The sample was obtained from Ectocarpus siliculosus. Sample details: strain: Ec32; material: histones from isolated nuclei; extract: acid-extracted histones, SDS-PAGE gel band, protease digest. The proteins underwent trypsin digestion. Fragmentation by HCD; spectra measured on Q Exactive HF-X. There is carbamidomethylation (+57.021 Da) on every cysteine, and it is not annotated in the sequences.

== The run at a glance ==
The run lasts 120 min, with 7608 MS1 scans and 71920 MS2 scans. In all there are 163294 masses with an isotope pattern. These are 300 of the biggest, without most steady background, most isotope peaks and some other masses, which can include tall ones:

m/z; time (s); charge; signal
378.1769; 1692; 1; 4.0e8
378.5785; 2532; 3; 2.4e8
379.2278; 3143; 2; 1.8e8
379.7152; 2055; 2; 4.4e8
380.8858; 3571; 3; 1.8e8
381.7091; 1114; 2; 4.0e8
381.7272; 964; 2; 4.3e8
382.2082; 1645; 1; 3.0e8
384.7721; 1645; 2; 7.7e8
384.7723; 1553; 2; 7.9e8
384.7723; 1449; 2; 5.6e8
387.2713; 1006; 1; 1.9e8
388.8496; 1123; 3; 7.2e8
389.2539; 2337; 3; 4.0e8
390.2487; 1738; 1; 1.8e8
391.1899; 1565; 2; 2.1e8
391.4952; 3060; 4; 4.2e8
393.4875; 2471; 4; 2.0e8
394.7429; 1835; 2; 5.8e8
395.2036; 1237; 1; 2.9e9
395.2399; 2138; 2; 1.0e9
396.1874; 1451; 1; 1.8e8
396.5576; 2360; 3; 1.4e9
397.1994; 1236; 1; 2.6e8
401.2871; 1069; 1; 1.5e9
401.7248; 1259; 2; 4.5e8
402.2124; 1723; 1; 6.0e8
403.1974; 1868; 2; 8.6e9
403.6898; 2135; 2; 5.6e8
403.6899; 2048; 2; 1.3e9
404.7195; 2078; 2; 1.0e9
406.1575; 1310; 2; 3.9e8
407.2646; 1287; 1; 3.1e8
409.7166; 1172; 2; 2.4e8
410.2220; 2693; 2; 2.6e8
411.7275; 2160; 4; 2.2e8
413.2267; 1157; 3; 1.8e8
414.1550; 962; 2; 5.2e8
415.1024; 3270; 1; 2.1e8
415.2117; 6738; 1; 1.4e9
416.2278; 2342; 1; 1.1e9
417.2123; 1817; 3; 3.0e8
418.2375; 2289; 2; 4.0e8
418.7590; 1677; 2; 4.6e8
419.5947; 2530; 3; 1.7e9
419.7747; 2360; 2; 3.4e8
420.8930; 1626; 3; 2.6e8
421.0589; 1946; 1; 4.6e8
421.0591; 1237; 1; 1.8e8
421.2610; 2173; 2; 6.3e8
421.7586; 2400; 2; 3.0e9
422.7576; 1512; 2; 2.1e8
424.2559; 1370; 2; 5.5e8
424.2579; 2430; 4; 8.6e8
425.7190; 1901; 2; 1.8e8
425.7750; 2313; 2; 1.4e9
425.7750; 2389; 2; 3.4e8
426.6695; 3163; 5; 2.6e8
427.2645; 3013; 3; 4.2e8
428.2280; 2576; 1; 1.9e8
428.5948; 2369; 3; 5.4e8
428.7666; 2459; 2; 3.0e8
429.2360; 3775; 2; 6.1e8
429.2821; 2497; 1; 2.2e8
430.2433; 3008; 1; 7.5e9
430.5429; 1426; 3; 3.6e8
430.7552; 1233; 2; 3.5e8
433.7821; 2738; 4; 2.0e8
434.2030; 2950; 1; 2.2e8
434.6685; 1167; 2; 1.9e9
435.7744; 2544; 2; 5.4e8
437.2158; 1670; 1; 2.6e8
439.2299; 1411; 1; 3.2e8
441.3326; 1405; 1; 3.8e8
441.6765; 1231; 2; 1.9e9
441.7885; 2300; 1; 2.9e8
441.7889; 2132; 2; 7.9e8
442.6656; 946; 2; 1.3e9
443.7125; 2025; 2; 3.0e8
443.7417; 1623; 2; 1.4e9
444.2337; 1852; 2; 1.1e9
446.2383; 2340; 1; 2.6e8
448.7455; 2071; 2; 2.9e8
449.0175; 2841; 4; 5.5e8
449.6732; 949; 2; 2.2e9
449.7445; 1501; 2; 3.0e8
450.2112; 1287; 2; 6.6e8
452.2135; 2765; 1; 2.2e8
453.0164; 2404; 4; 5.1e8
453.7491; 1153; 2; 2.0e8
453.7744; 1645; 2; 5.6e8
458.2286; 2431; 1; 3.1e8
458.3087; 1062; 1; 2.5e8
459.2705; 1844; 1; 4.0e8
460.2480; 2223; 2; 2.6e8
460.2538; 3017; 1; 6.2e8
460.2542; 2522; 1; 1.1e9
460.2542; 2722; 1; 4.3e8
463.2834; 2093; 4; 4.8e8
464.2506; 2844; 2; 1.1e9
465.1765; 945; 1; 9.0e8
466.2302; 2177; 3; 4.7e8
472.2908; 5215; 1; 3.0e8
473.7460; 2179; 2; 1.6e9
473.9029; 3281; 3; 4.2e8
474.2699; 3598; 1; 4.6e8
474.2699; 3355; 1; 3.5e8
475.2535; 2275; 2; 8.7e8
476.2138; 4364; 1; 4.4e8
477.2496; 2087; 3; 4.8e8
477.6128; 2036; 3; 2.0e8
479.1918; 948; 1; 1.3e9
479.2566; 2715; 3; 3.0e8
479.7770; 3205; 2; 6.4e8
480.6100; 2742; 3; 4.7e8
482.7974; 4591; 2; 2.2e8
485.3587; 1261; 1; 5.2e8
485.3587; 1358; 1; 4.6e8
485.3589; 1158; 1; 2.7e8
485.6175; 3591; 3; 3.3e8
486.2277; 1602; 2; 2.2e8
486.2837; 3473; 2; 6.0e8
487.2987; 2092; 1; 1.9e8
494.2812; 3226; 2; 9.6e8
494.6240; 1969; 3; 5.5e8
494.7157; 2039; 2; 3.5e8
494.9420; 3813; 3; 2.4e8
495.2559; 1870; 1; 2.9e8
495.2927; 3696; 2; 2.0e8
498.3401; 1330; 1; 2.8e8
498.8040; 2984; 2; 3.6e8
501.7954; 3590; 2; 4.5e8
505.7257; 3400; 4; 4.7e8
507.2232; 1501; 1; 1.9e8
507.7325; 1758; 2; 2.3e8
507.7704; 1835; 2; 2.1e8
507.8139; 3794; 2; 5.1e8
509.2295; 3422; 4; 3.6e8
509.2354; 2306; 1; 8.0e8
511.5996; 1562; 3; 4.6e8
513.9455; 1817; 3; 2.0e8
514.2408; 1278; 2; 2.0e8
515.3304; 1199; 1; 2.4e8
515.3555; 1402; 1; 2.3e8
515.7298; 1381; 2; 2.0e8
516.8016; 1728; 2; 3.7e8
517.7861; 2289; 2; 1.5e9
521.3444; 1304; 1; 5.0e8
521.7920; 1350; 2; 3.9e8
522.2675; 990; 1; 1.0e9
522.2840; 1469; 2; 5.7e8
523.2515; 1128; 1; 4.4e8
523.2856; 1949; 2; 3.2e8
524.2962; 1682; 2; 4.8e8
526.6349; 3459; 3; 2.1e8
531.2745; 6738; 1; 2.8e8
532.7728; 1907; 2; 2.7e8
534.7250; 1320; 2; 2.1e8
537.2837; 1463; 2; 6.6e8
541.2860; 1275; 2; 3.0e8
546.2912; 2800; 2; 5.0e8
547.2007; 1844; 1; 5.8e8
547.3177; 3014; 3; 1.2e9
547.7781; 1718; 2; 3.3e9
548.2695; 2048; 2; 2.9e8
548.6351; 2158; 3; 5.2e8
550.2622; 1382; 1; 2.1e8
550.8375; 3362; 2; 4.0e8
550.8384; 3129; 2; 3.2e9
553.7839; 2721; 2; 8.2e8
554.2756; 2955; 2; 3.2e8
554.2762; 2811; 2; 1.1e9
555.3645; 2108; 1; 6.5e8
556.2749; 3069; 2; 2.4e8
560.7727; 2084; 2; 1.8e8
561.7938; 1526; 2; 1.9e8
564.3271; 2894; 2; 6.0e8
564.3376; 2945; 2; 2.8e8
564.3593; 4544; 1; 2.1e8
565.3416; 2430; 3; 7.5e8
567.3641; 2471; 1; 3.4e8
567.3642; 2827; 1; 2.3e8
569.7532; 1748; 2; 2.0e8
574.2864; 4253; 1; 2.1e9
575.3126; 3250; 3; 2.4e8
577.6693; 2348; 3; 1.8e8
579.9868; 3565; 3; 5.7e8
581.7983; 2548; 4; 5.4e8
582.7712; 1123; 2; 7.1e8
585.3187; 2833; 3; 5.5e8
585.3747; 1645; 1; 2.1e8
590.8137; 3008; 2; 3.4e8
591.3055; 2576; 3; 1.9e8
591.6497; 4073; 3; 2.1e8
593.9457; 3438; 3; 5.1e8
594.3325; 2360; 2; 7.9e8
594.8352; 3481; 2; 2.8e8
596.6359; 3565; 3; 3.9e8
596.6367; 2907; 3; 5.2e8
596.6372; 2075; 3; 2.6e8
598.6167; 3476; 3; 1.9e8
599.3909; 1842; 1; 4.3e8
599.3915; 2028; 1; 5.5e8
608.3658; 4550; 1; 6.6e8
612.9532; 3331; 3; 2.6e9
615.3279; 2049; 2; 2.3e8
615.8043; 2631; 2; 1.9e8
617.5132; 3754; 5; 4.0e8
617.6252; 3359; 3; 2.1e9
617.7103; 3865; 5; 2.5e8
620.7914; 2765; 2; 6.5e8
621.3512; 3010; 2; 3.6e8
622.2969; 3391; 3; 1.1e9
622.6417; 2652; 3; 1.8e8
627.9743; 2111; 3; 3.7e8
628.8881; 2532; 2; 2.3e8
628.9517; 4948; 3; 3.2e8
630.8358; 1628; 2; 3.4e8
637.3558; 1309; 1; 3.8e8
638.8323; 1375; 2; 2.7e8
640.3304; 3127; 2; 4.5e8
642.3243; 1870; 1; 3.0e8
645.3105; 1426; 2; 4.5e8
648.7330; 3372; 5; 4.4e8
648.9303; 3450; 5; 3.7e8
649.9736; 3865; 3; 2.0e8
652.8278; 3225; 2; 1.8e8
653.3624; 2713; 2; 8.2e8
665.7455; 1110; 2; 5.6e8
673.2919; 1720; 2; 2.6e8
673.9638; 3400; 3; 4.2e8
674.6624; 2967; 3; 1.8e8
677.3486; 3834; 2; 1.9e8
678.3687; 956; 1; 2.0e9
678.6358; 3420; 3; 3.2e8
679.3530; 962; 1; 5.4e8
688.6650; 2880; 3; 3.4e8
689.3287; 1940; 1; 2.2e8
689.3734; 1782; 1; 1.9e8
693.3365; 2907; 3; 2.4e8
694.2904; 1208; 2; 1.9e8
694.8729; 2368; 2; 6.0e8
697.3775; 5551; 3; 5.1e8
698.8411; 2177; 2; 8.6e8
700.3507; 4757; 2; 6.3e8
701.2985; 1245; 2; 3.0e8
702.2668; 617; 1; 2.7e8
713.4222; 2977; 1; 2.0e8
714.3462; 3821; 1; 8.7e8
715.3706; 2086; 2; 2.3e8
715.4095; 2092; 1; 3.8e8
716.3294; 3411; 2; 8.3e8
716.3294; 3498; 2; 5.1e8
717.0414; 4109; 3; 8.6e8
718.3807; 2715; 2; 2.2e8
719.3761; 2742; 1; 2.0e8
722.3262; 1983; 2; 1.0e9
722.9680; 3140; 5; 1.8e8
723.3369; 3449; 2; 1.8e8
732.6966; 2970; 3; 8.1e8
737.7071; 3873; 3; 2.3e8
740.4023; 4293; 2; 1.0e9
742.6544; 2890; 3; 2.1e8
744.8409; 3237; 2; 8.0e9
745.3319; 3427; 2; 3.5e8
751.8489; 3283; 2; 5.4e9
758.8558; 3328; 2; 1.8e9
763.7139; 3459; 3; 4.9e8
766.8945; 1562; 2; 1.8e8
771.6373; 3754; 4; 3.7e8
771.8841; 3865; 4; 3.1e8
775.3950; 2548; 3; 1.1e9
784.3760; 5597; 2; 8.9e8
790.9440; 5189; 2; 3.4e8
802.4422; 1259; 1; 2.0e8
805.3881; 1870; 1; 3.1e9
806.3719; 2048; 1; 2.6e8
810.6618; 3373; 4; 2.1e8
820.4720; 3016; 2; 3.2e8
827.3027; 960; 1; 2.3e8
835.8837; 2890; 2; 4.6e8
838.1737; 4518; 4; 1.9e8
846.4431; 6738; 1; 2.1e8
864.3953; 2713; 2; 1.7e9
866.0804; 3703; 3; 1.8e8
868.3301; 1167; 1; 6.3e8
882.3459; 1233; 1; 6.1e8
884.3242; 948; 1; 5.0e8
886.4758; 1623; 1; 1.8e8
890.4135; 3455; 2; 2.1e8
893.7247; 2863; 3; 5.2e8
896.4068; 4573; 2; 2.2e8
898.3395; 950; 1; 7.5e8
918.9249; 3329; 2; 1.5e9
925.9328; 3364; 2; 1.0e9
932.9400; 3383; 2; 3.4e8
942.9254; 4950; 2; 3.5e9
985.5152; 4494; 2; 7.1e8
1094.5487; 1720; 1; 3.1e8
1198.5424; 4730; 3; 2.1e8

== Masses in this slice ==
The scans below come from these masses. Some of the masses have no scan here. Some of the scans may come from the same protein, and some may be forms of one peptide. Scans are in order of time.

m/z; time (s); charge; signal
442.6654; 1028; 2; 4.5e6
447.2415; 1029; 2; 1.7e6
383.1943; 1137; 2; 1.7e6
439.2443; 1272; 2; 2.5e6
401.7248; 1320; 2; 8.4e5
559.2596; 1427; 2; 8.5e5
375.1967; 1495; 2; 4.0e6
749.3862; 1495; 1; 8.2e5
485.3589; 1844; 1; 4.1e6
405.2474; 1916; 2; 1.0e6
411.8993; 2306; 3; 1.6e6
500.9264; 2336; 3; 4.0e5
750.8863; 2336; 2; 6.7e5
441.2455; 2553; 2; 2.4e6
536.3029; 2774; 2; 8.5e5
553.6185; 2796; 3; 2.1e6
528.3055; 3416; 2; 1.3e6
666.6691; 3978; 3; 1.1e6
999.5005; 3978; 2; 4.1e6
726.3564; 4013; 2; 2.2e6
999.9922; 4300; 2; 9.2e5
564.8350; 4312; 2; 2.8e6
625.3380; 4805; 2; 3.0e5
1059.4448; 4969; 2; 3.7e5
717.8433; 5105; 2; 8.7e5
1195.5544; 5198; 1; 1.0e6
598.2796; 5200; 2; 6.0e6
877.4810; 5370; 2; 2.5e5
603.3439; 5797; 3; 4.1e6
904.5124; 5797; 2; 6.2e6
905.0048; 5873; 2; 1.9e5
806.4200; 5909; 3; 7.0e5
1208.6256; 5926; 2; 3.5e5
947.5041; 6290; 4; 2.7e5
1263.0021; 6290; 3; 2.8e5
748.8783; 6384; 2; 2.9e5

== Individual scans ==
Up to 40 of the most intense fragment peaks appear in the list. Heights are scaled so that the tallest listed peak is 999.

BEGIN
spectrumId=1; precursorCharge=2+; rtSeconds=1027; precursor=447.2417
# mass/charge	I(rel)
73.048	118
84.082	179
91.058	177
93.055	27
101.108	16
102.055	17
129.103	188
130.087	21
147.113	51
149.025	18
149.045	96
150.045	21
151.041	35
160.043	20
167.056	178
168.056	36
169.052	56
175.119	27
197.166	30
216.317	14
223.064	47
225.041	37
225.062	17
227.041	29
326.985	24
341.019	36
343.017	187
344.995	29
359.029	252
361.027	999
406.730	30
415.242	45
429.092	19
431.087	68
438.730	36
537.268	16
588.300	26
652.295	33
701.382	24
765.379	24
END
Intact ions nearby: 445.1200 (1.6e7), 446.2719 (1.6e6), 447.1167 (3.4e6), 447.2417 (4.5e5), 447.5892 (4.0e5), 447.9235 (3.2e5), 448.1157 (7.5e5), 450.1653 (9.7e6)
Putative peptide: KLDAM[+15.9949]TAK
P(correct): 90%
Other possibilities: nothing close
Source protein: Uncharacterized protein (Esi_0283_0013, D8LK88)
Fragment ions: 147.11 (y1); 537.27 (y5); 652.30 (y6); 765.38 (y7); 129.10 (y1-H2O); 130.09 (y1-NH3); 588.30 (y6-CH4SO); 701.38 (y7-CH4SO); 101.11 (a1); 415.24 (prec-CH4SO++); 438.73 (prec-NH3++); 84.08 (K-NH3 immonium)

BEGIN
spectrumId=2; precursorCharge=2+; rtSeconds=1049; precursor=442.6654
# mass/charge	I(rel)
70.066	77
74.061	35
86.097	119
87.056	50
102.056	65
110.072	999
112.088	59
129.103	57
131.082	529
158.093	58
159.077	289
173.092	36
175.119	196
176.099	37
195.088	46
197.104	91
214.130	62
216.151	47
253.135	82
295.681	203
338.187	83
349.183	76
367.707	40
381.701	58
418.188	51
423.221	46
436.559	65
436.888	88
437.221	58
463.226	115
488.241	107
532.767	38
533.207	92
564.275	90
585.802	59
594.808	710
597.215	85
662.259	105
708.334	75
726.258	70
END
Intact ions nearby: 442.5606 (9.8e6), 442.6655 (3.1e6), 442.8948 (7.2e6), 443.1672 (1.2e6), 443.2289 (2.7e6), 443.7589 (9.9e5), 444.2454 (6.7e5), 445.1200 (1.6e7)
Putative peptide: unidentified

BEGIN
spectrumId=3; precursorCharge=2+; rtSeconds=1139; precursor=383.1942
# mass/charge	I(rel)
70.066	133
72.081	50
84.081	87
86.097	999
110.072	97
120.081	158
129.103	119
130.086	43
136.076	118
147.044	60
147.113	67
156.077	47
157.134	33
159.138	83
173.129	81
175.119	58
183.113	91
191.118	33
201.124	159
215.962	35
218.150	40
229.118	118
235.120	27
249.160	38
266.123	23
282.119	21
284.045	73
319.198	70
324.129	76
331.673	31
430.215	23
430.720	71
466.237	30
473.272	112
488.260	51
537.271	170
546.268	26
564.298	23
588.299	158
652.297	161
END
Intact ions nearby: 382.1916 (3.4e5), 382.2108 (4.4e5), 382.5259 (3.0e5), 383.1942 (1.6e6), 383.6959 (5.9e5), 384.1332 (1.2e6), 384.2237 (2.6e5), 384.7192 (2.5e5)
Against scan 1, this peptide measures about 128.09 Da lighter. The peaks in common include that scan's y1, y5 and y6.
Putative peptide: LDAM[+15.9949]TAK
P(correct): 99%
Other possibilities: nothing close
Source protein: Uncharacterized protein (Esi_0283_0013, D8LK88)
Fragment ions: 147.11 (y1); 218.15 (y2); 319.20 (y3); 466.24 (y4); 537.27 (y5); 652.30 (y6); 229.12 (b2); 129.10 (y1-H2O); 130.09 (y1-NH3); 473.27 (y5-CH4SO); 588.30 (y6-CH4SO); 201.12 (a2); 84.08 (K-NH3 immonium); 86.10 (L/I immonium)

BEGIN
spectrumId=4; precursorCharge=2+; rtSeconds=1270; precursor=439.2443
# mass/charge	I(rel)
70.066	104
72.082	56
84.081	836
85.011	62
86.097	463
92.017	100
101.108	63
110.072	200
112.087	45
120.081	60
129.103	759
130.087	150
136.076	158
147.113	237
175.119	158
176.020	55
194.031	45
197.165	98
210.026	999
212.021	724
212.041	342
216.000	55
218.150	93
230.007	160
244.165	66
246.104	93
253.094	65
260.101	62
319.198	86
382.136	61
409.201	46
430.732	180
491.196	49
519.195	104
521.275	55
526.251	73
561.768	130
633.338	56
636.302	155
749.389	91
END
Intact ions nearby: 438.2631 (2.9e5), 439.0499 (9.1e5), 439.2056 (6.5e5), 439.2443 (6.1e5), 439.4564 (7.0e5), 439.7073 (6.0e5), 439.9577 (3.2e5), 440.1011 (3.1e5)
Compared with scan 1, the neutral mass is about 15.99 Da lighter. Recurring here: scan 1's y1. Shifted by that mass: that scan's y5 to 521.28, y6 to 636.30, y7 to 749.39.
Putative peptide: KLDAMTAK
P(correct): 99%
Other possibilities: nothing close
Source protein: Uncharacterized protein (Esi_0283_0013, D8LK88)
Fragment ions: 147.11 (y1); 218.15 (y2); 319.20 (y3); 521.28 (y5); 636.30 (y6); 749.39 (y7); 129.10 (y1-H2O); 130.09 (y1-NH3); 101.11 (a1); 430.73 (prec-NH3++); 84.08 (K-NH3 immonium); 86.10 (L/I immonium)

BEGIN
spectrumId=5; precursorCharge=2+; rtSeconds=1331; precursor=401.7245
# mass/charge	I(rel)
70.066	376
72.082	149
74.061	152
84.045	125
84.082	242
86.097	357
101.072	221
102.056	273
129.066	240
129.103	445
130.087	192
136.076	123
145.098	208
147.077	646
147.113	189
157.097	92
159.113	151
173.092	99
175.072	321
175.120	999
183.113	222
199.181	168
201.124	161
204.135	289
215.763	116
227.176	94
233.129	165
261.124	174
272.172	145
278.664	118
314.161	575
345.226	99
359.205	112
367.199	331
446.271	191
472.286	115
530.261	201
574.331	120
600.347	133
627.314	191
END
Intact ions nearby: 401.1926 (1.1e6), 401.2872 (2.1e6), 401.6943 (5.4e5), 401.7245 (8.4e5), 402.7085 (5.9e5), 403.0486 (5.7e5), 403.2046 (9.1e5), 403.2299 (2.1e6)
Putative peptide: TTQLSPR
P(correct): 90%
Other possibilities: nothing close
Source protein: Vacuolar protein sorting-associated protein 35 (Esi_0059_0118, D8LQA0)
Fragment ions: 175.12 (y1); 272.17 (y2); 359.21 (y3); 472.29 (y4); 600.35 (y5); 74.06 (a1); 70.07 (P immonium); 84.05 (Q-NH3 immonium); 86.10 (L/I immonium); 101.07 (Q immonium)

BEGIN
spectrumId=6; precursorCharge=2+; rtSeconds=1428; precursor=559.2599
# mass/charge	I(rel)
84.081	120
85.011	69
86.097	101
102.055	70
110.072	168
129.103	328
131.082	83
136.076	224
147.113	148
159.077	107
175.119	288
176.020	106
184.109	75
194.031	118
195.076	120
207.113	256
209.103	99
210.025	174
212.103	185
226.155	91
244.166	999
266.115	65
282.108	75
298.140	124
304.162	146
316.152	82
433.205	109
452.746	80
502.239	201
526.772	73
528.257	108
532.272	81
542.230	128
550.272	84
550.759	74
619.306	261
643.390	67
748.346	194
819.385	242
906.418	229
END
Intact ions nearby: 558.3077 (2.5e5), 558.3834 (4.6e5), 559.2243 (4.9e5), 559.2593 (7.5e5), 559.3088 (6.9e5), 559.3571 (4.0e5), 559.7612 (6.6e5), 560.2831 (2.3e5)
Putative peptide: NPSAESVEER
P(correct): 99%
Other possibilities: nothing close
Source protein: DNA topoisomerase 1 (Esi_0393_0013, D7G042)
Fragment ions: 175.12 (y1); 304.16 (y2); 433.21 (y3); 532.27 (y4); 619.31 (y5); 748.35 (y6); 819.39 (y7); 906.42 (y8); 502.24 (y9++); 212.10 (b2); 195.08 (b2-NH3); 282.11 (b3-NH3); 184.11 (a2); 298.14 (int(ESV-H2O)); 316.15 (int(ESV)); 102.06 (E immonium)

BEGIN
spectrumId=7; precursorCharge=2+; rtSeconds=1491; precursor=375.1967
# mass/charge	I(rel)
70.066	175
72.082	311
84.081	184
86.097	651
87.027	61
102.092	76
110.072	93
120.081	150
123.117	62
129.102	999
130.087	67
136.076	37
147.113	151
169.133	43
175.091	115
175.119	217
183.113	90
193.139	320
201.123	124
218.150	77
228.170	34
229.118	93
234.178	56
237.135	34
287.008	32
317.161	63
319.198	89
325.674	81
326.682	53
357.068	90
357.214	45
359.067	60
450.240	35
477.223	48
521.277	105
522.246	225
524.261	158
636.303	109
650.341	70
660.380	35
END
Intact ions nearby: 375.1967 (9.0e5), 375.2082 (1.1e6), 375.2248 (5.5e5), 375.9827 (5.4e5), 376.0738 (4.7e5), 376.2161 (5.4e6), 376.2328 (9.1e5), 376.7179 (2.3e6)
Relative to scan 3, this peptide measures about 16.00 Da lighter. Shared peaks include that scan's b2, y1, y2 and y3. Shifted by that mass: that scan's y4 to 450.24, y5 to 521.28, y6 to 636.30.
Putative peptide: LDAMTAK
P(correct): 99%
Other possibilities: nothing close
Source protein: Uncharacterized protein (Esi_0283_0013, D8LK88)
Fragment ions: 147.11 (y1); 218.15 (y2); 319.20 (y3); 450.24 (y4); 521.28 (y5); 636.30 (y6); 229.12 (b2); 129.10 (y1-H2O); 130.09 (y1-NH3); 201.12 (a2); 84.08 (K-NH3 immonium); 86.10 (L/I immonium)

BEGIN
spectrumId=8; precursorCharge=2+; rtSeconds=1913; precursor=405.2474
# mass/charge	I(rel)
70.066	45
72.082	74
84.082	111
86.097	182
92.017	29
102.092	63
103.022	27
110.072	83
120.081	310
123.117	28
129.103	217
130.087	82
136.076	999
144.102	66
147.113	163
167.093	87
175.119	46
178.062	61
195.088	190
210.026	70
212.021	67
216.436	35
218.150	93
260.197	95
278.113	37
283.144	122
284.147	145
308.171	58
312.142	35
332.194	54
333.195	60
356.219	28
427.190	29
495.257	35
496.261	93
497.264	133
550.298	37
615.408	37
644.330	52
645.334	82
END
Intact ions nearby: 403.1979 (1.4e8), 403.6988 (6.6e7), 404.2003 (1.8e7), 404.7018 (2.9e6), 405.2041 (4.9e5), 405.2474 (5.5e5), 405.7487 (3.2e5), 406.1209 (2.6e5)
Putative peptide: GHLLELK
P(correct): 25%
Other possibilities: GHLEILK 20%; anything else 55%
More than one peptide fits the precursor and some of the fragments.
Source protein: Uncharacterized protein (Esi_0244_0036, D7FT42), if the peptide is right
Fragment ions (first sequence): 147.11 (y1); 260.20 (y2); 615.41 (y5); 195.09 (b2); 308.17 (b3); 550.30 (b5); 332.19 (b6++); 129.10 (y1-H2O); 130.09 (y1-NH3); 167.09 (a2); 356.22 (int(LLE)); 84.08 (K-NH3 immonium); 86.10 (L/I immonium); 110.07 (H immonium)

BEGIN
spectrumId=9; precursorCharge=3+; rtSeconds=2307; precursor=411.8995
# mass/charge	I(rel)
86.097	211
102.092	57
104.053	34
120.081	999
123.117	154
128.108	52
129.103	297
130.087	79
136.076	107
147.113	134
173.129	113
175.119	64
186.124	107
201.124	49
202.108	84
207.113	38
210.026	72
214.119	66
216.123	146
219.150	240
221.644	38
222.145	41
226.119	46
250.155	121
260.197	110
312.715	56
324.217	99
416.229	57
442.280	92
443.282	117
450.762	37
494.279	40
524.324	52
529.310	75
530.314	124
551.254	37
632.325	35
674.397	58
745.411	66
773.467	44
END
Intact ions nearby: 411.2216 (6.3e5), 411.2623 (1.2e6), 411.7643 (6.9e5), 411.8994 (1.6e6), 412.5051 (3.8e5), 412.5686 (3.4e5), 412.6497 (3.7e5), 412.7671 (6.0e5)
Putative peptide: FVNKLEQDLK
P(correct): 99%
Other possibilities: nothing close
Source protein: Uncharacterized protein (Esi_0244_0036, D7FT42)
Fragment ions: 147.11 (y1); 260.20 (y2); 632.33 (y5); 745.41 (y6); 494.28 (y8++); 129.10 (y1-H2O); 130.09 (y1-NH3); 219.15 (a2); 186.12 (int(VN-CO)); 214.12 (int(VN)); 86.10 (L/I immonium); 120.08 (F immonium)

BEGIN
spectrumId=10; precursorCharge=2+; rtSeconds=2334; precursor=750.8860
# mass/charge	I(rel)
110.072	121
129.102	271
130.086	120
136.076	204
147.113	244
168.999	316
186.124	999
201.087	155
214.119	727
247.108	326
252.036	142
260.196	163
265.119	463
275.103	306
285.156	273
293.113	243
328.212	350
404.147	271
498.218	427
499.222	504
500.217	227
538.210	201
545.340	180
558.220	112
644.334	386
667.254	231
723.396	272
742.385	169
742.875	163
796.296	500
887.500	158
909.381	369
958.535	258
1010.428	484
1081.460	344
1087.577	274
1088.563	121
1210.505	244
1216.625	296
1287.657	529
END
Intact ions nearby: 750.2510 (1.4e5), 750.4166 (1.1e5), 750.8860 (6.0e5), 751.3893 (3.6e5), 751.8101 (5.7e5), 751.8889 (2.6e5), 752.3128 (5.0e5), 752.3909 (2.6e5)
Putative peptide: NVAEEANIDRELK
P(correct): 99%
Other possibilities: nothing close
Source protein: Uncharacterized protein (Esi_0195_0052, D7FPR6)
Fragment ions: 147.11 (y1); 260.20 (y2); 545.34 (y4); 887.50 (y7); 958.54 (y8); 1087.58 (y9); 1216.63 (y10); 1287.66 (y11); 644.33 (y11++); 214.12 (b2); 285.16 (b3); 129.10 (y1-H2O); 130.09 (y1-NH3); 186.12 (a2); 742.39 (prec-NH3++)
Apparently also in the isolation window: EYEATLEECCAK, 2+, precursor 751.81. Ions: 293.11 (b2); 538.21 (y4); 667.25 (y5); 796.30 (y6); 909.38 (y7); 1010.43 (y8); 1210.51 (y10)

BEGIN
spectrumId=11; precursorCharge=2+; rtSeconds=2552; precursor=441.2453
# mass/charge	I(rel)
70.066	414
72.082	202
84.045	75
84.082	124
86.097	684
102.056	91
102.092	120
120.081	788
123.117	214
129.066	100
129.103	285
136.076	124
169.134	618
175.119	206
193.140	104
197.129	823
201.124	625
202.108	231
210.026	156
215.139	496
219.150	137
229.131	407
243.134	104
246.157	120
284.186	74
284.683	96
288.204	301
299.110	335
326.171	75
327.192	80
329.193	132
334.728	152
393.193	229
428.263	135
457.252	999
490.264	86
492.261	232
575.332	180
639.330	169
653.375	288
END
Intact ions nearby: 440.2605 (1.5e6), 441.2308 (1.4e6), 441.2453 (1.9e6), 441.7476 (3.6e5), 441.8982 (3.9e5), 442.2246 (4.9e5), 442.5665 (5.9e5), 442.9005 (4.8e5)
Putative peptide: DLPVPAGGR
P(correct): 95%
Other possibilities: nothing close
Source protein: Pre-mRNA-processing factor 17 (Esi_0399_0012, D7G098)
Fragment ions: 175.12 (y1); 457.25 (y5); 229.13 (y5++); 653.38 (y7); 327.19 (y7++); 326.17 (b3); 201.12 (a2); 70.07 (P immonium); 72.08 (V immonium); 86.10 (L/I immonium)

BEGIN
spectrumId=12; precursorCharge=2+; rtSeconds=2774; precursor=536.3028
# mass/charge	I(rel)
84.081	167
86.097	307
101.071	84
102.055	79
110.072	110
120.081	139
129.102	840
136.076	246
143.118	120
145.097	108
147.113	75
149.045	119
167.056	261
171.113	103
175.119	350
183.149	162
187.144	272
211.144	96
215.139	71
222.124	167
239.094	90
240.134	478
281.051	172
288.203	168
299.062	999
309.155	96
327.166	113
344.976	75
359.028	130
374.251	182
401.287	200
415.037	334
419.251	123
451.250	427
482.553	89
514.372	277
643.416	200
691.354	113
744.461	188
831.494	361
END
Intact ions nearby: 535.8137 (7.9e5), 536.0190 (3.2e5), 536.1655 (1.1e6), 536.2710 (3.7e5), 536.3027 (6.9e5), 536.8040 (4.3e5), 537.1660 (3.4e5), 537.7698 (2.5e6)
Putative peptide: VAPLM[+15.9949]QLAGR
P(correct): 90%
Other possibilities: nothing close
Source protein: Uncharacterized protein (Esi_0244_0036, D7FT42)
Fragment ions: 175.12 (y1); 691.35 (y6); 451.25 (y8++); 171.11 (b2); 419.25 (y8-CH4SO++); 143.12 (a2); 86.10 (L/I immonium); 101.07 (Q immonium)

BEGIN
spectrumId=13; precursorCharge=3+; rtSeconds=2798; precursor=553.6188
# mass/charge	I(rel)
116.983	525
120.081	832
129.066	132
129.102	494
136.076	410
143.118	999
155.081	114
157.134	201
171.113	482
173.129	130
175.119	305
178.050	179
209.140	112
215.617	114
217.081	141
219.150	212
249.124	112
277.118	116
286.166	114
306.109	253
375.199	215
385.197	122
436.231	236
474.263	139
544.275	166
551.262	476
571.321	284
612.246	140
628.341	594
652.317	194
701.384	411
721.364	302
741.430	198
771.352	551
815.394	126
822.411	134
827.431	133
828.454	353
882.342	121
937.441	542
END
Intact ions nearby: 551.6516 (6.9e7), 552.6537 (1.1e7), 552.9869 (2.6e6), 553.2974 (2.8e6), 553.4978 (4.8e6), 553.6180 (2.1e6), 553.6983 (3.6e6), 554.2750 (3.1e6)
Putative peptide: FVKPGVTDYTSYGPK
P(correct): 60%
Other possibilities: anything else 40%
Source protein: phosphoenolpyruvate carboxykinase (ATP) (Esi_0035_0144, D7FYY3), if the peptide is right
Fragment ions: 815.39 (y7); 129.10 (y1-H2O); 827.43 (b8-NH3); 219.15 (a2); 120.08 (F immonium); 136.08 (Y immonium)

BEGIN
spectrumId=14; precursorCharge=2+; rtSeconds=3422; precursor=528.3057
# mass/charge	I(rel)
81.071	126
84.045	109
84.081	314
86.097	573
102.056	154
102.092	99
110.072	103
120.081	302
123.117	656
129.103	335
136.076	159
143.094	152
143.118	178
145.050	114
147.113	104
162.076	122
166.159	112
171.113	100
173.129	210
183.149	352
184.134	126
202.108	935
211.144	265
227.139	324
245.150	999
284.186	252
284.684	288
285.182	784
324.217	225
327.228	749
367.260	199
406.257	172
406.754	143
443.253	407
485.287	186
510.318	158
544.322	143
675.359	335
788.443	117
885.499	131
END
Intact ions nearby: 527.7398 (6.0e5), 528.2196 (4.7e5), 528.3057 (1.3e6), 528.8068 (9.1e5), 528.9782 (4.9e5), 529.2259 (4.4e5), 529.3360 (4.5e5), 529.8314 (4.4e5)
Relative to scan 12, the neutral mass is about 15.99 Da lighter. Shared peaks include scan 12's b2. Shifted by that mass, divided by the ion's charge: scan 12's y6 to 675.36, y8++ to 443.25.
Putative peptide: VAPLMQLAGR
P(correct): 90%
Other possibilities: nothing close
Source protein: Uncharacterized protein (Esi_0244_0036, D7FT42)
Fragment ions: 544.32 (y5); 675.36 (y6); 788.44 (y7); 885.50 (y8); 443.25 (y8++); 171.11 (b2); 143.12 (a2); 84.05 (Q-NH3 immonium); 86.10 (L/I immonium)

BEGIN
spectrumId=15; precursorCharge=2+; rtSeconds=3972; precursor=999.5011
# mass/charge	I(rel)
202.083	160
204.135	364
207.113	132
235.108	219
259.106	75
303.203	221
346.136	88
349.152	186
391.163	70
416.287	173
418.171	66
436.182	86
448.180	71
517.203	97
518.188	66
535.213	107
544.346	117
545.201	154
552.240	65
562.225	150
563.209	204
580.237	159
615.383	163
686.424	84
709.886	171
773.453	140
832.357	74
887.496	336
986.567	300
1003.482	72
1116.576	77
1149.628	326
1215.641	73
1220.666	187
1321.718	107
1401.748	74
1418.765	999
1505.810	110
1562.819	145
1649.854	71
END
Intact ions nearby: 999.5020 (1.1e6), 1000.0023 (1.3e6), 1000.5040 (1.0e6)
Putative peptide: YANSGSPTAYVNSAAQLVGK
P(correct): 99%
Other possibilities: nothing close
Source protein: Uncharacterized protein (Esi_0283_0013, D8LK88)
Fragment ions: 204.14 (y2); 303.20 (y3); 416.29 (y4); 544.35 (y5); 615.38 (y6); 686.42 (y7); 773.45 (y8); 887.50 (y9); 986.57 (y10); 1149.63 (y11); 1220.67 (y12); 1321.72 (y13); 1418.77 (y14); 709.89 (y14++); 1505.81 (y15); 1562.82 (y16); 1649.85 (y17); 235.11 (b2); 349.15 (b3); 436.18 (b4); 580.24 (b6); 1401.75 (y14-NH3); 418.17 (b4-H2O); 562.23 (b6-H2O); 563.21 (b6-NH3); 832.36 (b9-NH3); 207.11 (a2); 552.24 (a6); 202.08 (int(NS)); 259.11 (int(NSG)); 346.14 (int(NSGS))

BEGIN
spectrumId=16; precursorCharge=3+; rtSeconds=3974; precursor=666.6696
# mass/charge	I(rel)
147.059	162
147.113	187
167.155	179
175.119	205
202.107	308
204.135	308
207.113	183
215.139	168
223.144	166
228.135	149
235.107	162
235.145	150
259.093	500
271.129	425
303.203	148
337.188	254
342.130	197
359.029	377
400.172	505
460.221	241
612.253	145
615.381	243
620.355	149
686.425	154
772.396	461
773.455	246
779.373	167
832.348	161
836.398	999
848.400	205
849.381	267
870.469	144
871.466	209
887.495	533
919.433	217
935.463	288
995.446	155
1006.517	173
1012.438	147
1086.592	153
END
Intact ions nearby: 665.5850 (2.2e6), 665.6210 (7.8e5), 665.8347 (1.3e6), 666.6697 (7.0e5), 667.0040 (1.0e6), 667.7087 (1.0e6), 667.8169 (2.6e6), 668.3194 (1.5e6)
The same neutral mass as scan 15, at another charge and at about the same time. Recurring here: that scan's b2, y2, y3, y6, y7, y8 and y9.
Putative peptide: YANSGSPTAYVNSAAQLVGK
P(correct): 99%
Other possibilities: nothing close
Source protein: Uncharacterized protein (Esi_0283_0013, D8LK88)
Fragment ions: 147.11 (y1); 204.14 (y2); 303.20 (y3); 615.38 (y6); 686.43 (y7); 773.46 (y8); 887.50 (y9); 235.11 (b2); 849.38 (b9); 1012.44 (b10); 870.47 (y9-NH3); 832.35 (b9-NH3); 207.11 (a2)

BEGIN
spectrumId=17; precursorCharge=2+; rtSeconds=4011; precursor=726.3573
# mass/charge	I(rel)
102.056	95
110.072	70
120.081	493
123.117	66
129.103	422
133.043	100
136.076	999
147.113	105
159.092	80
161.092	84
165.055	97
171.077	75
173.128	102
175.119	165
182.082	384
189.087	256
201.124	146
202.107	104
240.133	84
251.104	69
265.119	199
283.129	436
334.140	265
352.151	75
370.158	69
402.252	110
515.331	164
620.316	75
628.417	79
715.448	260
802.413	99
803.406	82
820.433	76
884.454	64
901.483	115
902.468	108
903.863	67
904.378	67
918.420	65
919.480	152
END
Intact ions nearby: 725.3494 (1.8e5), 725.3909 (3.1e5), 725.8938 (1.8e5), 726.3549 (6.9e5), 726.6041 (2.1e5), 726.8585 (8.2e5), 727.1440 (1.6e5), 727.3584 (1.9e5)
Putative peptide: QKSDLFTVYSTY
P(correct): 90%
Other possibilities: nothing close
Source protein: Uncharacterized protein (Esi_0283_0013, D8LK88)
Fragment ions: 182.08 (y1); 283.13 (y2); 370.16 (y3); 820.43 (b7); 919.48 (b8); 265.12 (y2-H2O); 352.15 (y3-H2O); 240.13 (b2-NH3); 802.41 (b7-H2O); 803.41 (b7-NH3); 901.48 (b8-H2O); 902.47 (b8-NH3); 161.09 (int(ST-CO)); 171.08 (int(ST-H2O)); 173.13 (int(TV-CO)); 189.09 (int(ST)); 201.12 (int(TV)); 251.10 (int(YS)); 120.08 (F immonium); 136.08 (Y immonium)

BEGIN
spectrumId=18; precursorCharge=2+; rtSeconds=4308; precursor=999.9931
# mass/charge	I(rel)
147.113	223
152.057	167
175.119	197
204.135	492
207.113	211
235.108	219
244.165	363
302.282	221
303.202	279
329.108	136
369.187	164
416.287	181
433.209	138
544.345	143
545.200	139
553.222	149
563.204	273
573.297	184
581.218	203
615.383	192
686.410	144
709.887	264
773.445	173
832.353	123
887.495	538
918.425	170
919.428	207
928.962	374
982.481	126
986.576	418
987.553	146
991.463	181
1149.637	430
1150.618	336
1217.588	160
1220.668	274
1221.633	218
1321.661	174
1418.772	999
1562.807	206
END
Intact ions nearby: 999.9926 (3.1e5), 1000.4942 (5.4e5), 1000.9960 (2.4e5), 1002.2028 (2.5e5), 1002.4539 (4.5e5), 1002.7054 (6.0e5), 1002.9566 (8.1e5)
Relative to scan 15, the neutral mass is about 0.98 Da heavier. Recurring here: scan 15's y8, y9, y10, y11, y12, y14, y14++ and y16. Moved by the same mass: that scan's b6 to 581.22.
Putative peptide: YAN[+0.9840]SGSPTAYVNSAAQLVGK
P(correct): 95%
Other possibilities: nothing close
Source protein: Uncharacterized protein (Esi_0283_0013, D8LK88)
Fragment ions: 147.11 (y1); 204.14 (y2); 303.20 (y3); 416.29 (y4); 544.35 (y5); 615.38 (y6); 686.41 (y7); 773.45 (y8); 887.50 (y9); 986.58 (y10); 1149.64 (y11); 1220.67 (y12); 1418.77 (y14); 709.89 (y14++); 1562.81 (y16); 235.11 (b2); 581.22 (b6); 563.20 (b6-H2O); 832.35 (b9-H2O); 207.11 (a2); 553.22 (a6); 991.46 (prec-NH3++); 433.21 (int(PTAY))

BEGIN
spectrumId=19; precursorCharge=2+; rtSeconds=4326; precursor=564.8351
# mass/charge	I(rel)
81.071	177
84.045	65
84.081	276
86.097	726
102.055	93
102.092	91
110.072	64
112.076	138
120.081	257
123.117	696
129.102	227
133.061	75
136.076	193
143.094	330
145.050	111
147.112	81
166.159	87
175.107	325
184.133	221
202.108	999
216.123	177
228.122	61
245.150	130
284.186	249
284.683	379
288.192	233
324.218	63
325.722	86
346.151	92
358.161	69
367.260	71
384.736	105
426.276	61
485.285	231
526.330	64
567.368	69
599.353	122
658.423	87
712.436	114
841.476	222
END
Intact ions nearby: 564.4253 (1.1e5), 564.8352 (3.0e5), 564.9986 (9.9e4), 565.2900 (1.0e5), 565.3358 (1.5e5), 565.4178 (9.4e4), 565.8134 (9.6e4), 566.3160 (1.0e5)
Putative peptide: VEELLLAVSR
P(correct): 35%
Other possibilities: AALRMAAGVLR 5%; anything else 60%
More than one peptide fits the precursor and some of the fragments.
Source protein: DENN (ISS) (Esi_0075_0011, D7G6H0), if the peptide is right
Fragment ions (first sequence): 658.42 (y6); 358.16 (b3); 84.05 (E-H2O immonium); 86.10 (L/I immonium); 102.06 (E immonium)

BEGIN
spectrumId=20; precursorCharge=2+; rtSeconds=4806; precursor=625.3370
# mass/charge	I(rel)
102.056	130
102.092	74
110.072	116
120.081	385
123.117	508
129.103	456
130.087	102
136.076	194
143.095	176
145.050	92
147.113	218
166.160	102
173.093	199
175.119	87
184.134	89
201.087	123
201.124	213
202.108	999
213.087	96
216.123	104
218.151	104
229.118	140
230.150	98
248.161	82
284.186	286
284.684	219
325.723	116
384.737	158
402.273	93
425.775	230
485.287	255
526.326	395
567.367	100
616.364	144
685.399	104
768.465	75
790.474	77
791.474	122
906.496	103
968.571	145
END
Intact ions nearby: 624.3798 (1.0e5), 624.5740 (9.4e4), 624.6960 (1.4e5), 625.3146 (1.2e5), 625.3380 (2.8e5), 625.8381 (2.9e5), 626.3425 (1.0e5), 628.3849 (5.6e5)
Putative peptide: ETLDEFIALAK
P(correct): 99%
Other possibilities: nothing close
Source protein: Uncharacterized protein (Esi_0244_0036, D7FT42)
Fragment ions: 147.11 (y1); 218.15 (y2); 402.27 (y4); 791.47 (y7); 906.50 (y8); 129.10 (y1-H2O); 130.09 (y1-NH3); 201.12 (y2-NH3); 213.09 (b2-H2O); 102.06 (a1); 120.08 (F immonium)

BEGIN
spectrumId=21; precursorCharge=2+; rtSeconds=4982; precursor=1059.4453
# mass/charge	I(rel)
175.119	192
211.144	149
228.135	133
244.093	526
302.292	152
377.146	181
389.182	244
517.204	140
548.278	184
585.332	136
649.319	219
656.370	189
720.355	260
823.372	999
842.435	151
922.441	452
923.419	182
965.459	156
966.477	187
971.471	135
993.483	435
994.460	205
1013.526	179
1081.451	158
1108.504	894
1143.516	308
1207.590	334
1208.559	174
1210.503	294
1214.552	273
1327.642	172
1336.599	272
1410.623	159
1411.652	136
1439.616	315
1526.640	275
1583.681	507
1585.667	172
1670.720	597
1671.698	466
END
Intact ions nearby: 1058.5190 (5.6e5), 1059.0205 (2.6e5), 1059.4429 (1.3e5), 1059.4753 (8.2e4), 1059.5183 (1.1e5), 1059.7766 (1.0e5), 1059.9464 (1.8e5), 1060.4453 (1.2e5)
Putative peptide: no reliable match

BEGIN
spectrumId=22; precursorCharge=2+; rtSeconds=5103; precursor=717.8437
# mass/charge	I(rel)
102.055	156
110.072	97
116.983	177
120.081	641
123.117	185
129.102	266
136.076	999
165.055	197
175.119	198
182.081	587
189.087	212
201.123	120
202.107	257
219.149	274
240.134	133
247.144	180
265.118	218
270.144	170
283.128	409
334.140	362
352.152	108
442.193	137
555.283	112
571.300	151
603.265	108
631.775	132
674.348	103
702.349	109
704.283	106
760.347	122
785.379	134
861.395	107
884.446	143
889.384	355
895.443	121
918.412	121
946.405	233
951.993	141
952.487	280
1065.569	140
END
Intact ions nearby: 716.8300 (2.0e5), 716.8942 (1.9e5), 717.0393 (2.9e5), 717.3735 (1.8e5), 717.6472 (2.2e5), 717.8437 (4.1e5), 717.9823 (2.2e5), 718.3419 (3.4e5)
Putative peptide: [-17.0265]-QKSDLFTVYSTY
P(correct): 99%
Other possibilities: nothing close
Source protein: Uncharacterized protein (Esi_0283_0013, D8LK88)
Fragment ions: 182.08 (y1); 283.13 (y2); 240.13 (b2); 442.19 (b4); 555.28 (b5); 702.35 (b6); 265.12 (y2-H2O); 352.15 (y3-H2O); 785.38 (b7-H2O); 884.45 (b8-H2O); 674.35 (a6); 189.09 (int(ST)); 201.12 (int(TV)); 120.08 (F immonium); 136.08 (Y immonium)

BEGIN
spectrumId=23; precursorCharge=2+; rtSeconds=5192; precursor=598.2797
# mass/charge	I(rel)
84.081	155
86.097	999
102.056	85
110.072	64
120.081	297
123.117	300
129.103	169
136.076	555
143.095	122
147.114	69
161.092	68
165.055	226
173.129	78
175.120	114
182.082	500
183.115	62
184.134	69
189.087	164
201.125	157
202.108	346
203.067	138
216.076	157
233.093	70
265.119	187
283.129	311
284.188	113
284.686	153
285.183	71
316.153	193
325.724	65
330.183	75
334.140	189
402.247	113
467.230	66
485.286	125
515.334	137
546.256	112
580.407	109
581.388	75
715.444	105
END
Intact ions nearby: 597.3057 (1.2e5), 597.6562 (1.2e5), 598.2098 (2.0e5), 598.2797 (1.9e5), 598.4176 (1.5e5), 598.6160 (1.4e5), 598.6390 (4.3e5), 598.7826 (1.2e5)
Compared with scan 22, the neutral mass is about 239.13 Da lighter. Recurring here: scan 22's y1 and y2. Moved by the same mass: scan 22's b4 to 203.07 (b2 here), b5 to 316.15 (b3 here).
Putative peptide: SDLFTVYSTY
P(correct): 90%
Other possibilities: nothing close
Source protein: Uncharacterized protein (Esi_0283_0013, D8LK88)
Fragment ions: 182.08 (y1); 283.13 (y2); 203.07 (b2); 316.15 (b3); 265.12 (y2-H2O); 546.26 (b5-H2O); 161.09 (int(ST-CO)); 173.13 (int(TV-CO)); 189.09 (int(ST)); 201.13 (int(TV)); 86.10 (L/I immonium); 120.08 (F immonium); 136.08 (Y immonium)

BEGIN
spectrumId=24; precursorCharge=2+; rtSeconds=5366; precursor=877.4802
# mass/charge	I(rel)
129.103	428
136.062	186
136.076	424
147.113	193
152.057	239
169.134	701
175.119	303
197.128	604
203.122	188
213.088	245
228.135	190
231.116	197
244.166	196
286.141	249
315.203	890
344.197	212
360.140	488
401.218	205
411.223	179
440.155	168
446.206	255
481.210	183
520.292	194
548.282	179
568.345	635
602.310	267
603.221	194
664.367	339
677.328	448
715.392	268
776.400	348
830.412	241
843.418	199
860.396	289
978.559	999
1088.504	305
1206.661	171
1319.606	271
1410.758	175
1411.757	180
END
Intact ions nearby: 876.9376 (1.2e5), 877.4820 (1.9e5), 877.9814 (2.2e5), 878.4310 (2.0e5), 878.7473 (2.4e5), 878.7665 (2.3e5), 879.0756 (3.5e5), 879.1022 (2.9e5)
Putative peptide: PVFGFEVPAELPGVPAK
P(correct): 99%
Other possibilities: nothing close
Source protein: phosphoenolpyruvate carboxykinase (ATP) (Esi_0035_0144, D7FYY3)
Fragment ions: 147.11 (y1); 315.20 (y3); 568.35 (y6); 978.56 (y10); 1206.66 (y12); 1410.76 (y14); 197.13 (b2); 344.20 (b3); 401.22 (b4); 548.28 (b5); 677.33 (b6); 776.40 (b7); 129.10 (y1-H2O); 169.13 (a2); 520.29 (a5); 411.22 (int(PAEL)); 481.21 (int(FGFE)); 1411.76 (y14 M+1)

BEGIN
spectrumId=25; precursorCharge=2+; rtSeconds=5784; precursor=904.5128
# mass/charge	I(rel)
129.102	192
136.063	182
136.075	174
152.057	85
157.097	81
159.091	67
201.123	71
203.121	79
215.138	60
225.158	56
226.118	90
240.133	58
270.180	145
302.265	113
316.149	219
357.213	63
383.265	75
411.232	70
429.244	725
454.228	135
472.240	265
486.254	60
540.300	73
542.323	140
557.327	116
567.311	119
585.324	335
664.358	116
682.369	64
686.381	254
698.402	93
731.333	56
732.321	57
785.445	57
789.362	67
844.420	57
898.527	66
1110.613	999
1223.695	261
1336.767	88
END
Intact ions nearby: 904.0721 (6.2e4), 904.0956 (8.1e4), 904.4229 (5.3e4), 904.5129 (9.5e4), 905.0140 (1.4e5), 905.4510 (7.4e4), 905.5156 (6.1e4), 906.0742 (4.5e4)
Putative peptide: GVISDILPDLVGSLPQGK
P(correct): 99%
Other possibilities: nothing close
Source protein: Uncharacterized protein (Esi_0283_0013, D8LK88)
Fragment ions: 429.24 (y4); 542.32 (y5); 686.38 (y7); 785.45 (y8); 898.53 (y9); 1110.61 (y11); 1223.70 (y12); 1336.77 (y13); 157.10 (b2); 270.18 (b3); 357.21 (b4); 472.24 (b5); 585.32 (b6); 698.40 (b7); 411.23 (y4-H2O); 454.23 (b5-H2O); 567.31 (b6-H2O); 129.10 (a2); 557.33 (a6); 201.12 (int(IS)); 226.12 (int(PQ)); 316.15 (int(ISD))

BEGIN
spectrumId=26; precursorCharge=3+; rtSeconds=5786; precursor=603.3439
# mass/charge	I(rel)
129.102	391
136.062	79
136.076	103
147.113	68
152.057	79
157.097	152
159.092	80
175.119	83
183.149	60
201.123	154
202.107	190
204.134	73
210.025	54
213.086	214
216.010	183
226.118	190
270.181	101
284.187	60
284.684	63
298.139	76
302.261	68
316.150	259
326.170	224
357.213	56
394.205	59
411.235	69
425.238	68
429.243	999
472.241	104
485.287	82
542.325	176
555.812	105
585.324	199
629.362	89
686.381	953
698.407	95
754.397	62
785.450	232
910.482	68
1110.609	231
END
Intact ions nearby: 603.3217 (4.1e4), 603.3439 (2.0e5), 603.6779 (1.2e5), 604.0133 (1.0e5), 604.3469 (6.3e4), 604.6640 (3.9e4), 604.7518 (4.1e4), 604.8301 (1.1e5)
The same neutral mass as scan 25, in a different charge state and at about the same time. Shared peaks include that scan's b5, b6, b7, y4, y5, y7, y8 and y11.
Putative peptide: GVISDILPDLVGSLPQGK
P(correct): 99%
Other possibilities: nothing close
Source protein: Uncharacterized protein (Esi_0283_0013, D8LK88)
Fragment ions: 147.11 (y1); 204.13 (y2); 429.24 (y4); 542.33 (y5); 629.36 (y6); 686.38 (y7); 785.45 (y8); 1110.61 (y11); 555.81 (y11++); 157.10 (b2); 270.18 (b3); 357.21 (b4); 472.24 (b5); 585.32 (b6); 698.41 (b7); 910.48 (b9); 411.24 (y4-H2O); 129.10 (a2); 201.12 (int(IS)); 213.09 (int(PD)); 226.12 (int(PQ)); 298.14 (int(ISD-H2O)); 316.15 (int(ISD)); 326.17 (int(LPD)); 425.24 (int(PDLV))

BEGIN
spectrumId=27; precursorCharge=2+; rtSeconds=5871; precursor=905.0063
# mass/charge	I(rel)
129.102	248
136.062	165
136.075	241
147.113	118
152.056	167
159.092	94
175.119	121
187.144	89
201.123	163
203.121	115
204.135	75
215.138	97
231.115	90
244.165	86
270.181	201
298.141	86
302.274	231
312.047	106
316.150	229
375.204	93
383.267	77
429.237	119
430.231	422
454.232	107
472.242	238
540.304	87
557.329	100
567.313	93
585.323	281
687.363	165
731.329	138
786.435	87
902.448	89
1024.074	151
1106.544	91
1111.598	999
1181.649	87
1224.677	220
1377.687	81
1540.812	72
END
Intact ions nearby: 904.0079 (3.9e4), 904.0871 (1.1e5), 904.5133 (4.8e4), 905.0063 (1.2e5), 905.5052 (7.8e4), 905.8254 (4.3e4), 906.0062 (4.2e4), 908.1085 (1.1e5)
Against scan 25, this peptide measures about 0.99 Da heavier. Shared peaks include scan 25's b3, b5 and b6. Moved by the same mass: that scan's y4 to 430.23, y7 to 687.36, y8 to 786.44, y11 to 1111.60, y12 to 1224.68.
Putative peptide: GVISDILPDLVGSLPQ[+0.9840]GK
P(correct): 98%
Other possibilities: nothing close
Source protein: Uncharacterized protein (Esi_0283_0013, D8LK88)
Fragment ions: 147.11 (y1); 204.14 (y2); 430.23 (y4); 687.36 (y7); 786.44 (y8); 1111.60 (y11); 1224.68 (y12); 270.18 (b3); 472.24 (b5); 585.32 (b6); 316.15 (y3-NH3); 454.23 (b5-H2O); 567.31 (b6-H2O); 129.10 (a2); 557.33 (a6); 201.12 (int(IS)); 429.24 (int(ISDI))

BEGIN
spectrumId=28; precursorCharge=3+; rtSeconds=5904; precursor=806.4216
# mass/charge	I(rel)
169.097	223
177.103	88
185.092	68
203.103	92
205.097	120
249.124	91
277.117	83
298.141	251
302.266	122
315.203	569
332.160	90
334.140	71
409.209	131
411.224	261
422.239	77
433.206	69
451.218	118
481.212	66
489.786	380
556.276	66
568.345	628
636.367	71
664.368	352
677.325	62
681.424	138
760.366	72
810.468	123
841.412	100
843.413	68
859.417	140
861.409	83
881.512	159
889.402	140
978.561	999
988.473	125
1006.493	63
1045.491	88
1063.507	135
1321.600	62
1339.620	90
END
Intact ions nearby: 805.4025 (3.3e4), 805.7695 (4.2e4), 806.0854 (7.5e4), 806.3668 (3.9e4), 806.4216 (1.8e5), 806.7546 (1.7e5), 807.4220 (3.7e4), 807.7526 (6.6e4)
Putative peptide: TTFTPDPVFGFEVPAELPGVPAK via the M+1 peak
P(correct): 99%
Other possibilities: nothing close
Source protein: phosphoenolpyruvate carboxykinase (ATP) (Esi_0035_0144, D7FYY3)
Fragment ions: 315.20 (y3); 568.35 (y6); 681.42 (y7); 810.47 (y8); 881.51 (y9); 978.56 (y10); 489.79 (y10++); 203.10 (b2); 451.22 (b4); 859.42 (b8); 1006.49 (b9); 1063.51 (b10); 1339.62 (b12); 185.09 (b2-H2O); 332.16 (b3-H2O); 433.21 (b4-H2O); 841.41 (b8-H2O); 988.47 (b9-H2O); 1045.49 (b10-H2O); 1321.60 (b12-H2O); 169.10 (int(PA)); 177.10 (int(FG-CO)); 205.10 (int(FG)); 249.12 (int(TF)); 277.12 (int(FE)); 298.14 (int(PAE)); 334.14 (int(GFE)); 409.21 (int(PDPV)); 411.22 (int(PAEL)); 422.24 (int(PGVPA)); 556.28 (int(PDPVF)); 677.33 (int(PVFGFE))

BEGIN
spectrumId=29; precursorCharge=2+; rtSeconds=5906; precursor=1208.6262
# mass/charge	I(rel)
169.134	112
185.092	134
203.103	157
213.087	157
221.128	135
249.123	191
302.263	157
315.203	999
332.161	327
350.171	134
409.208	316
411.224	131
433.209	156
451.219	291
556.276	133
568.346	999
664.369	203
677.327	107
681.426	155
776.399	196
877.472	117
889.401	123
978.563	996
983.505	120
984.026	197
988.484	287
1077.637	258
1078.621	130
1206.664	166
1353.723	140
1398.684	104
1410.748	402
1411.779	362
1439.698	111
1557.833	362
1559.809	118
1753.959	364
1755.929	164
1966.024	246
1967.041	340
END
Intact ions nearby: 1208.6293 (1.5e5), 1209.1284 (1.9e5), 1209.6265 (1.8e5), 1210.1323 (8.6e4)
Against scan 24, the neutral mass is about 662.29 Da heavier. Recurring here: scan 24's y3, y6, y10, y12 and y14.
Putative peptide: TTFTPDPVFGFEVPAELPGVPAK
P(correct): 99%
Other possibilities: nothing close
Source protein: phosphoenolpyruvate carboxykinase (ATP) (Esi_0035_0144, D7FYY3)
Fragment ions: 315.20 (y3); 568.35 (y6); 681.43 (y7); 978.56 (y10); 1077.64 (y11); 1206.66 (y12); 1353.72 (y13); 1410.75 (y14); 1557.83 (y15); 1753.96 (y17); 877.47 (y17++); 1966.02 (y19); 983.51 (y19++); 203.10 (b2); 350.17 (b3); 451.22 (b4); 185.09 (b2-H2O); 332.16 (b3-H2O); 433.21 (b4-H2O); 988.48 (b9-H2O); 213.09 (int(PD)); 221.13 (int(TF-CO)); 249.12 (int(TF)); 409.21 (int(PDPV)); 411.22 (int(PAEL)); 556.28 (int(PDPVF)); 677.33 (int(PVFGFE)); 1967.04 (y19 M+1)

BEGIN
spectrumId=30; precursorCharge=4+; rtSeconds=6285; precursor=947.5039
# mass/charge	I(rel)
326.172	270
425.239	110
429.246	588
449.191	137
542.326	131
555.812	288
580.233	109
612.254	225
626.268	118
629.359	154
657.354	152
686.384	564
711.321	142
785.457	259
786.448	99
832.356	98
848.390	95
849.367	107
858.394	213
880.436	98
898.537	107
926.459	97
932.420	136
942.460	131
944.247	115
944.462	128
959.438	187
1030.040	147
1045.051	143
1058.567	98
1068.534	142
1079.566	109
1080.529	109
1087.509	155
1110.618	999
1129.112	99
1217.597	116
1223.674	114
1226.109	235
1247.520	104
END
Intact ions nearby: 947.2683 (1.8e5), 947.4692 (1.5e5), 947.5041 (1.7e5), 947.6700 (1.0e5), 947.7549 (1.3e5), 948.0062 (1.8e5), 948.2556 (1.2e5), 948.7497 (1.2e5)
Compared with scan 25, this peptide measures about 1978.98 Da heavier. Recurring here: that scan's y4, y5, y7, y8, y9 and y11.
Putative peptide: YANSGSPTAYVNSAAQLVGKGVISDILPDLVGSLPQGK
P(correct): 90%
Other possibilities: nothing close
Source protein: Uncharacterized protein (Esi_0283_0013, D8LK88)
Fragment ions: 429.25 (y4); 542.33 (y5); 629.36 (y6); 686.38 (y7); 785.46 (y8); 898.54 (y9); 1110.62 (y11); 555.81 (y11++); 580.23 (b6); 849.37 (b9); 1068.53 (b22++); 1226.11 (b25++); 832.36 (b9-NH3); 1217.60 (b25-NH3++); 326.17 (int(LPD)); 425.24 (int(PDLV))

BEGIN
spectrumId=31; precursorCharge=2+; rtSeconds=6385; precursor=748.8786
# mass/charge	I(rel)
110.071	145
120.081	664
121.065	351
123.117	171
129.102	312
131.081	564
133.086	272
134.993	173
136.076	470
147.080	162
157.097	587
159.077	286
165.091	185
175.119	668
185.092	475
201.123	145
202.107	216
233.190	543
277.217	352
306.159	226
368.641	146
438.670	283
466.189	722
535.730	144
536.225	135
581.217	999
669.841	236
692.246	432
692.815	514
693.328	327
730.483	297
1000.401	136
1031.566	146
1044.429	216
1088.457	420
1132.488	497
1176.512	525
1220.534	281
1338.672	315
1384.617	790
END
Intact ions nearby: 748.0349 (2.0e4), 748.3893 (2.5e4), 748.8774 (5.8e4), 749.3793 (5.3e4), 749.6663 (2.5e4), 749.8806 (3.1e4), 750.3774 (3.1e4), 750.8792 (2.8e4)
Putative peptide: none found

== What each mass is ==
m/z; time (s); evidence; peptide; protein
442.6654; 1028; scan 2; unassigned; -
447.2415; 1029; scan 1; KLDAM[+15.9949]TAK; Uncharacterized protein (D8LK88)
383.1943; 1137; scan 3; LDAM[+15.9949]TAK; Uncharacterized protein (D8LK88)
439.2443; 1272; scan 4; KLDAMTAK; Uncharacterized protein (D8LK88)
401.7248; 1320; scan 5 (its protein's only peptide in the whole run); TTQLSPR; Vacuolar protein sorting-associated protein 35 (D8LQA0) (rests on one peptide)
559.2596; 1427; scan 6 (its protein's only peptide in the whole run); NPSAESVEER; DNA topoisomerase 1 (D7G042) (rests on one peptide)
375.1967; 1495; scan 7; LDAMTAK; Uncharacterized protein (D8LK88)
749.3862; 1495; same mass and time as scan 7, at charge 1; LDAMTAK; Uncharacterized protein (D8LK88)
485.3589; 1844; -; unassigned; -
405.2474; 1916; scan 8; GHLLELK (only a guess); Uncharacterized protein (D7FT42), if the peptide is right
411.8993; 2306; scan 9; FVNKLEQDLK; Uncharacterized protein (D7FT42)
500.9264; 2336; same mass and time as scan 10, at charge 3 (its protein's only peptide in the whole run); NVAEEANIDRELK; Uncharacterized protein (D7FPR6) (rests on one peptide)
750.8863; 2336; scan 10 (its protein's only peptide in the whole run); NVAEEANIDRELK; Uncharacterized protein (D7FPR6) (rests on one peptide)
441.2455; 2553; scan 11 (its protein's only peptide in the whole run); DLPVPAGGR; Pre-mRNA-processing factor 17 (D7G098) (rests on one peptide)
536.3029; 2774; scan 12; VAPLM[+15.9949]QLAGR; Uncharacterized protein (D7FT42)
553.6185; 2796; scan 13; FVKPGVTDYTSYGPK (uncertain); phosphoenolpyruvate carboxykinase (ATP) (D7FYY3), if the peptide is right
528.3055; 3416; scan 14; VAPLMQLAGR; Uncharacterized protein (D7FT42)
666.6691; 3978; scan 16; YANSGSPTAYVNSAAQLVGK; Uncharacterized protein (D8LK88)
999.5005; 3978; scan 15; YANSGSPTAYVNSAAQLVGK; Uncharacterized protein (D8LK88)
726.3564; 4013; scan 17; QKSDLFTVYSTY; Uncharacterized protein (D8LK88)
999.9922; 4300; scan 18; YAN[+0.9840]SGSPTAYVNSAAQLVGK; Uncharacterized protein (D8LK88)
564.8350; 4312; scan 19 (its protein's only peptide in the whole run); VEELLLAVSR (only a guess); DENN (ISS) (D7G6H0), if the peptide is right (rests on one peptide)
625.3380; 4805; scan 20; ETLDEFIALAK; Uncharacterized protein (D7FT42)
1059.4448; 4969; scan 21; unassigned; -
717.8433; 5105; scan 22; [-17.0265]-QKSDLFTVYSTY; Uncharacterized protein (D8LK88)
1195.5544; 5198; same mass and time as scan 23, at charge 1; SDLFTVYSTY; Uncharacterized protein (D8LK88)
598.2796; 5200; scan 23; SDLFTVYSTY; Uncharacterized protein (D8LK88)
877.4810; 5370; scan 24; PVFGFEVPAELPGVPAK; phosphoenolpyruvate carboxykinase (ATP) (D7FYY3)
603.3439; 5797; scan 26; GVISDILPDLVGSLPQGK; Uncharacterized protein (D8LK88)
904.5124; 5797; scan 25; GVISDILPDLVGSLPQGK; Uncharacterized protein (D8LK88)
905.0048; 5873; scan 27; GVISDILPDLVGSLPQ[+0.9840]GK; Uncharacterized protein (D8LK88)
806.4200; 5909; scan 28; TTFTPDPVFGFEVPAELPGVPAK via the M+1 peak; phosphoenolpyruvate carboxykinase (ATP) (D7FYY3)
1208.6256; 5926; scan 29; TTFTPDPVFGFEVPAELPGVPAK; phosphoenolpyruvate carboxykinase (ATP) (D7FYY3)
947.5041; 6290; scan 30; YANSGSPTAYVNSAAQLVGKGVISDILPDLVGSLPQGK; Uncharacterized protein (D8LK88)
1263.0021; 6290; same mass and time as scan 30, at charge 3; YANSGSPTAYVNSAAQLVGKGVISDILPDLVGSLPQGK; Uncharacterized protein (D8LK88)
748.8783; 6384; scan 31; unassigned; -

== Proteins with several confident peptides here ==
- Scans 1, 3, 4, 7, 15, 16, 17, 18, 22, 23, 25, 26, 27 and 30: 7 peptides of Uncharacterized protein (Esi_0283_0013, D8LK88). These scans cover residues 845-902 of its 902 residues.
- Scans 9, 12, 14 and 20: 3 peptides of Uncharacterized protein (Esi_0244_0036, D7FT42). These scans cover residues 117-126, 158-167 and 208-218 of its 260 residues. Scan 8 may belong here too.
- Scans 24, 28 and 29: 2 peptides of phosphoenolpyruvate carboxykinase (ATP) (Esi_0035_0144, D7FYY3). These scans cover residues 508-530 of its 576 residues. Scan 13 may belong here too.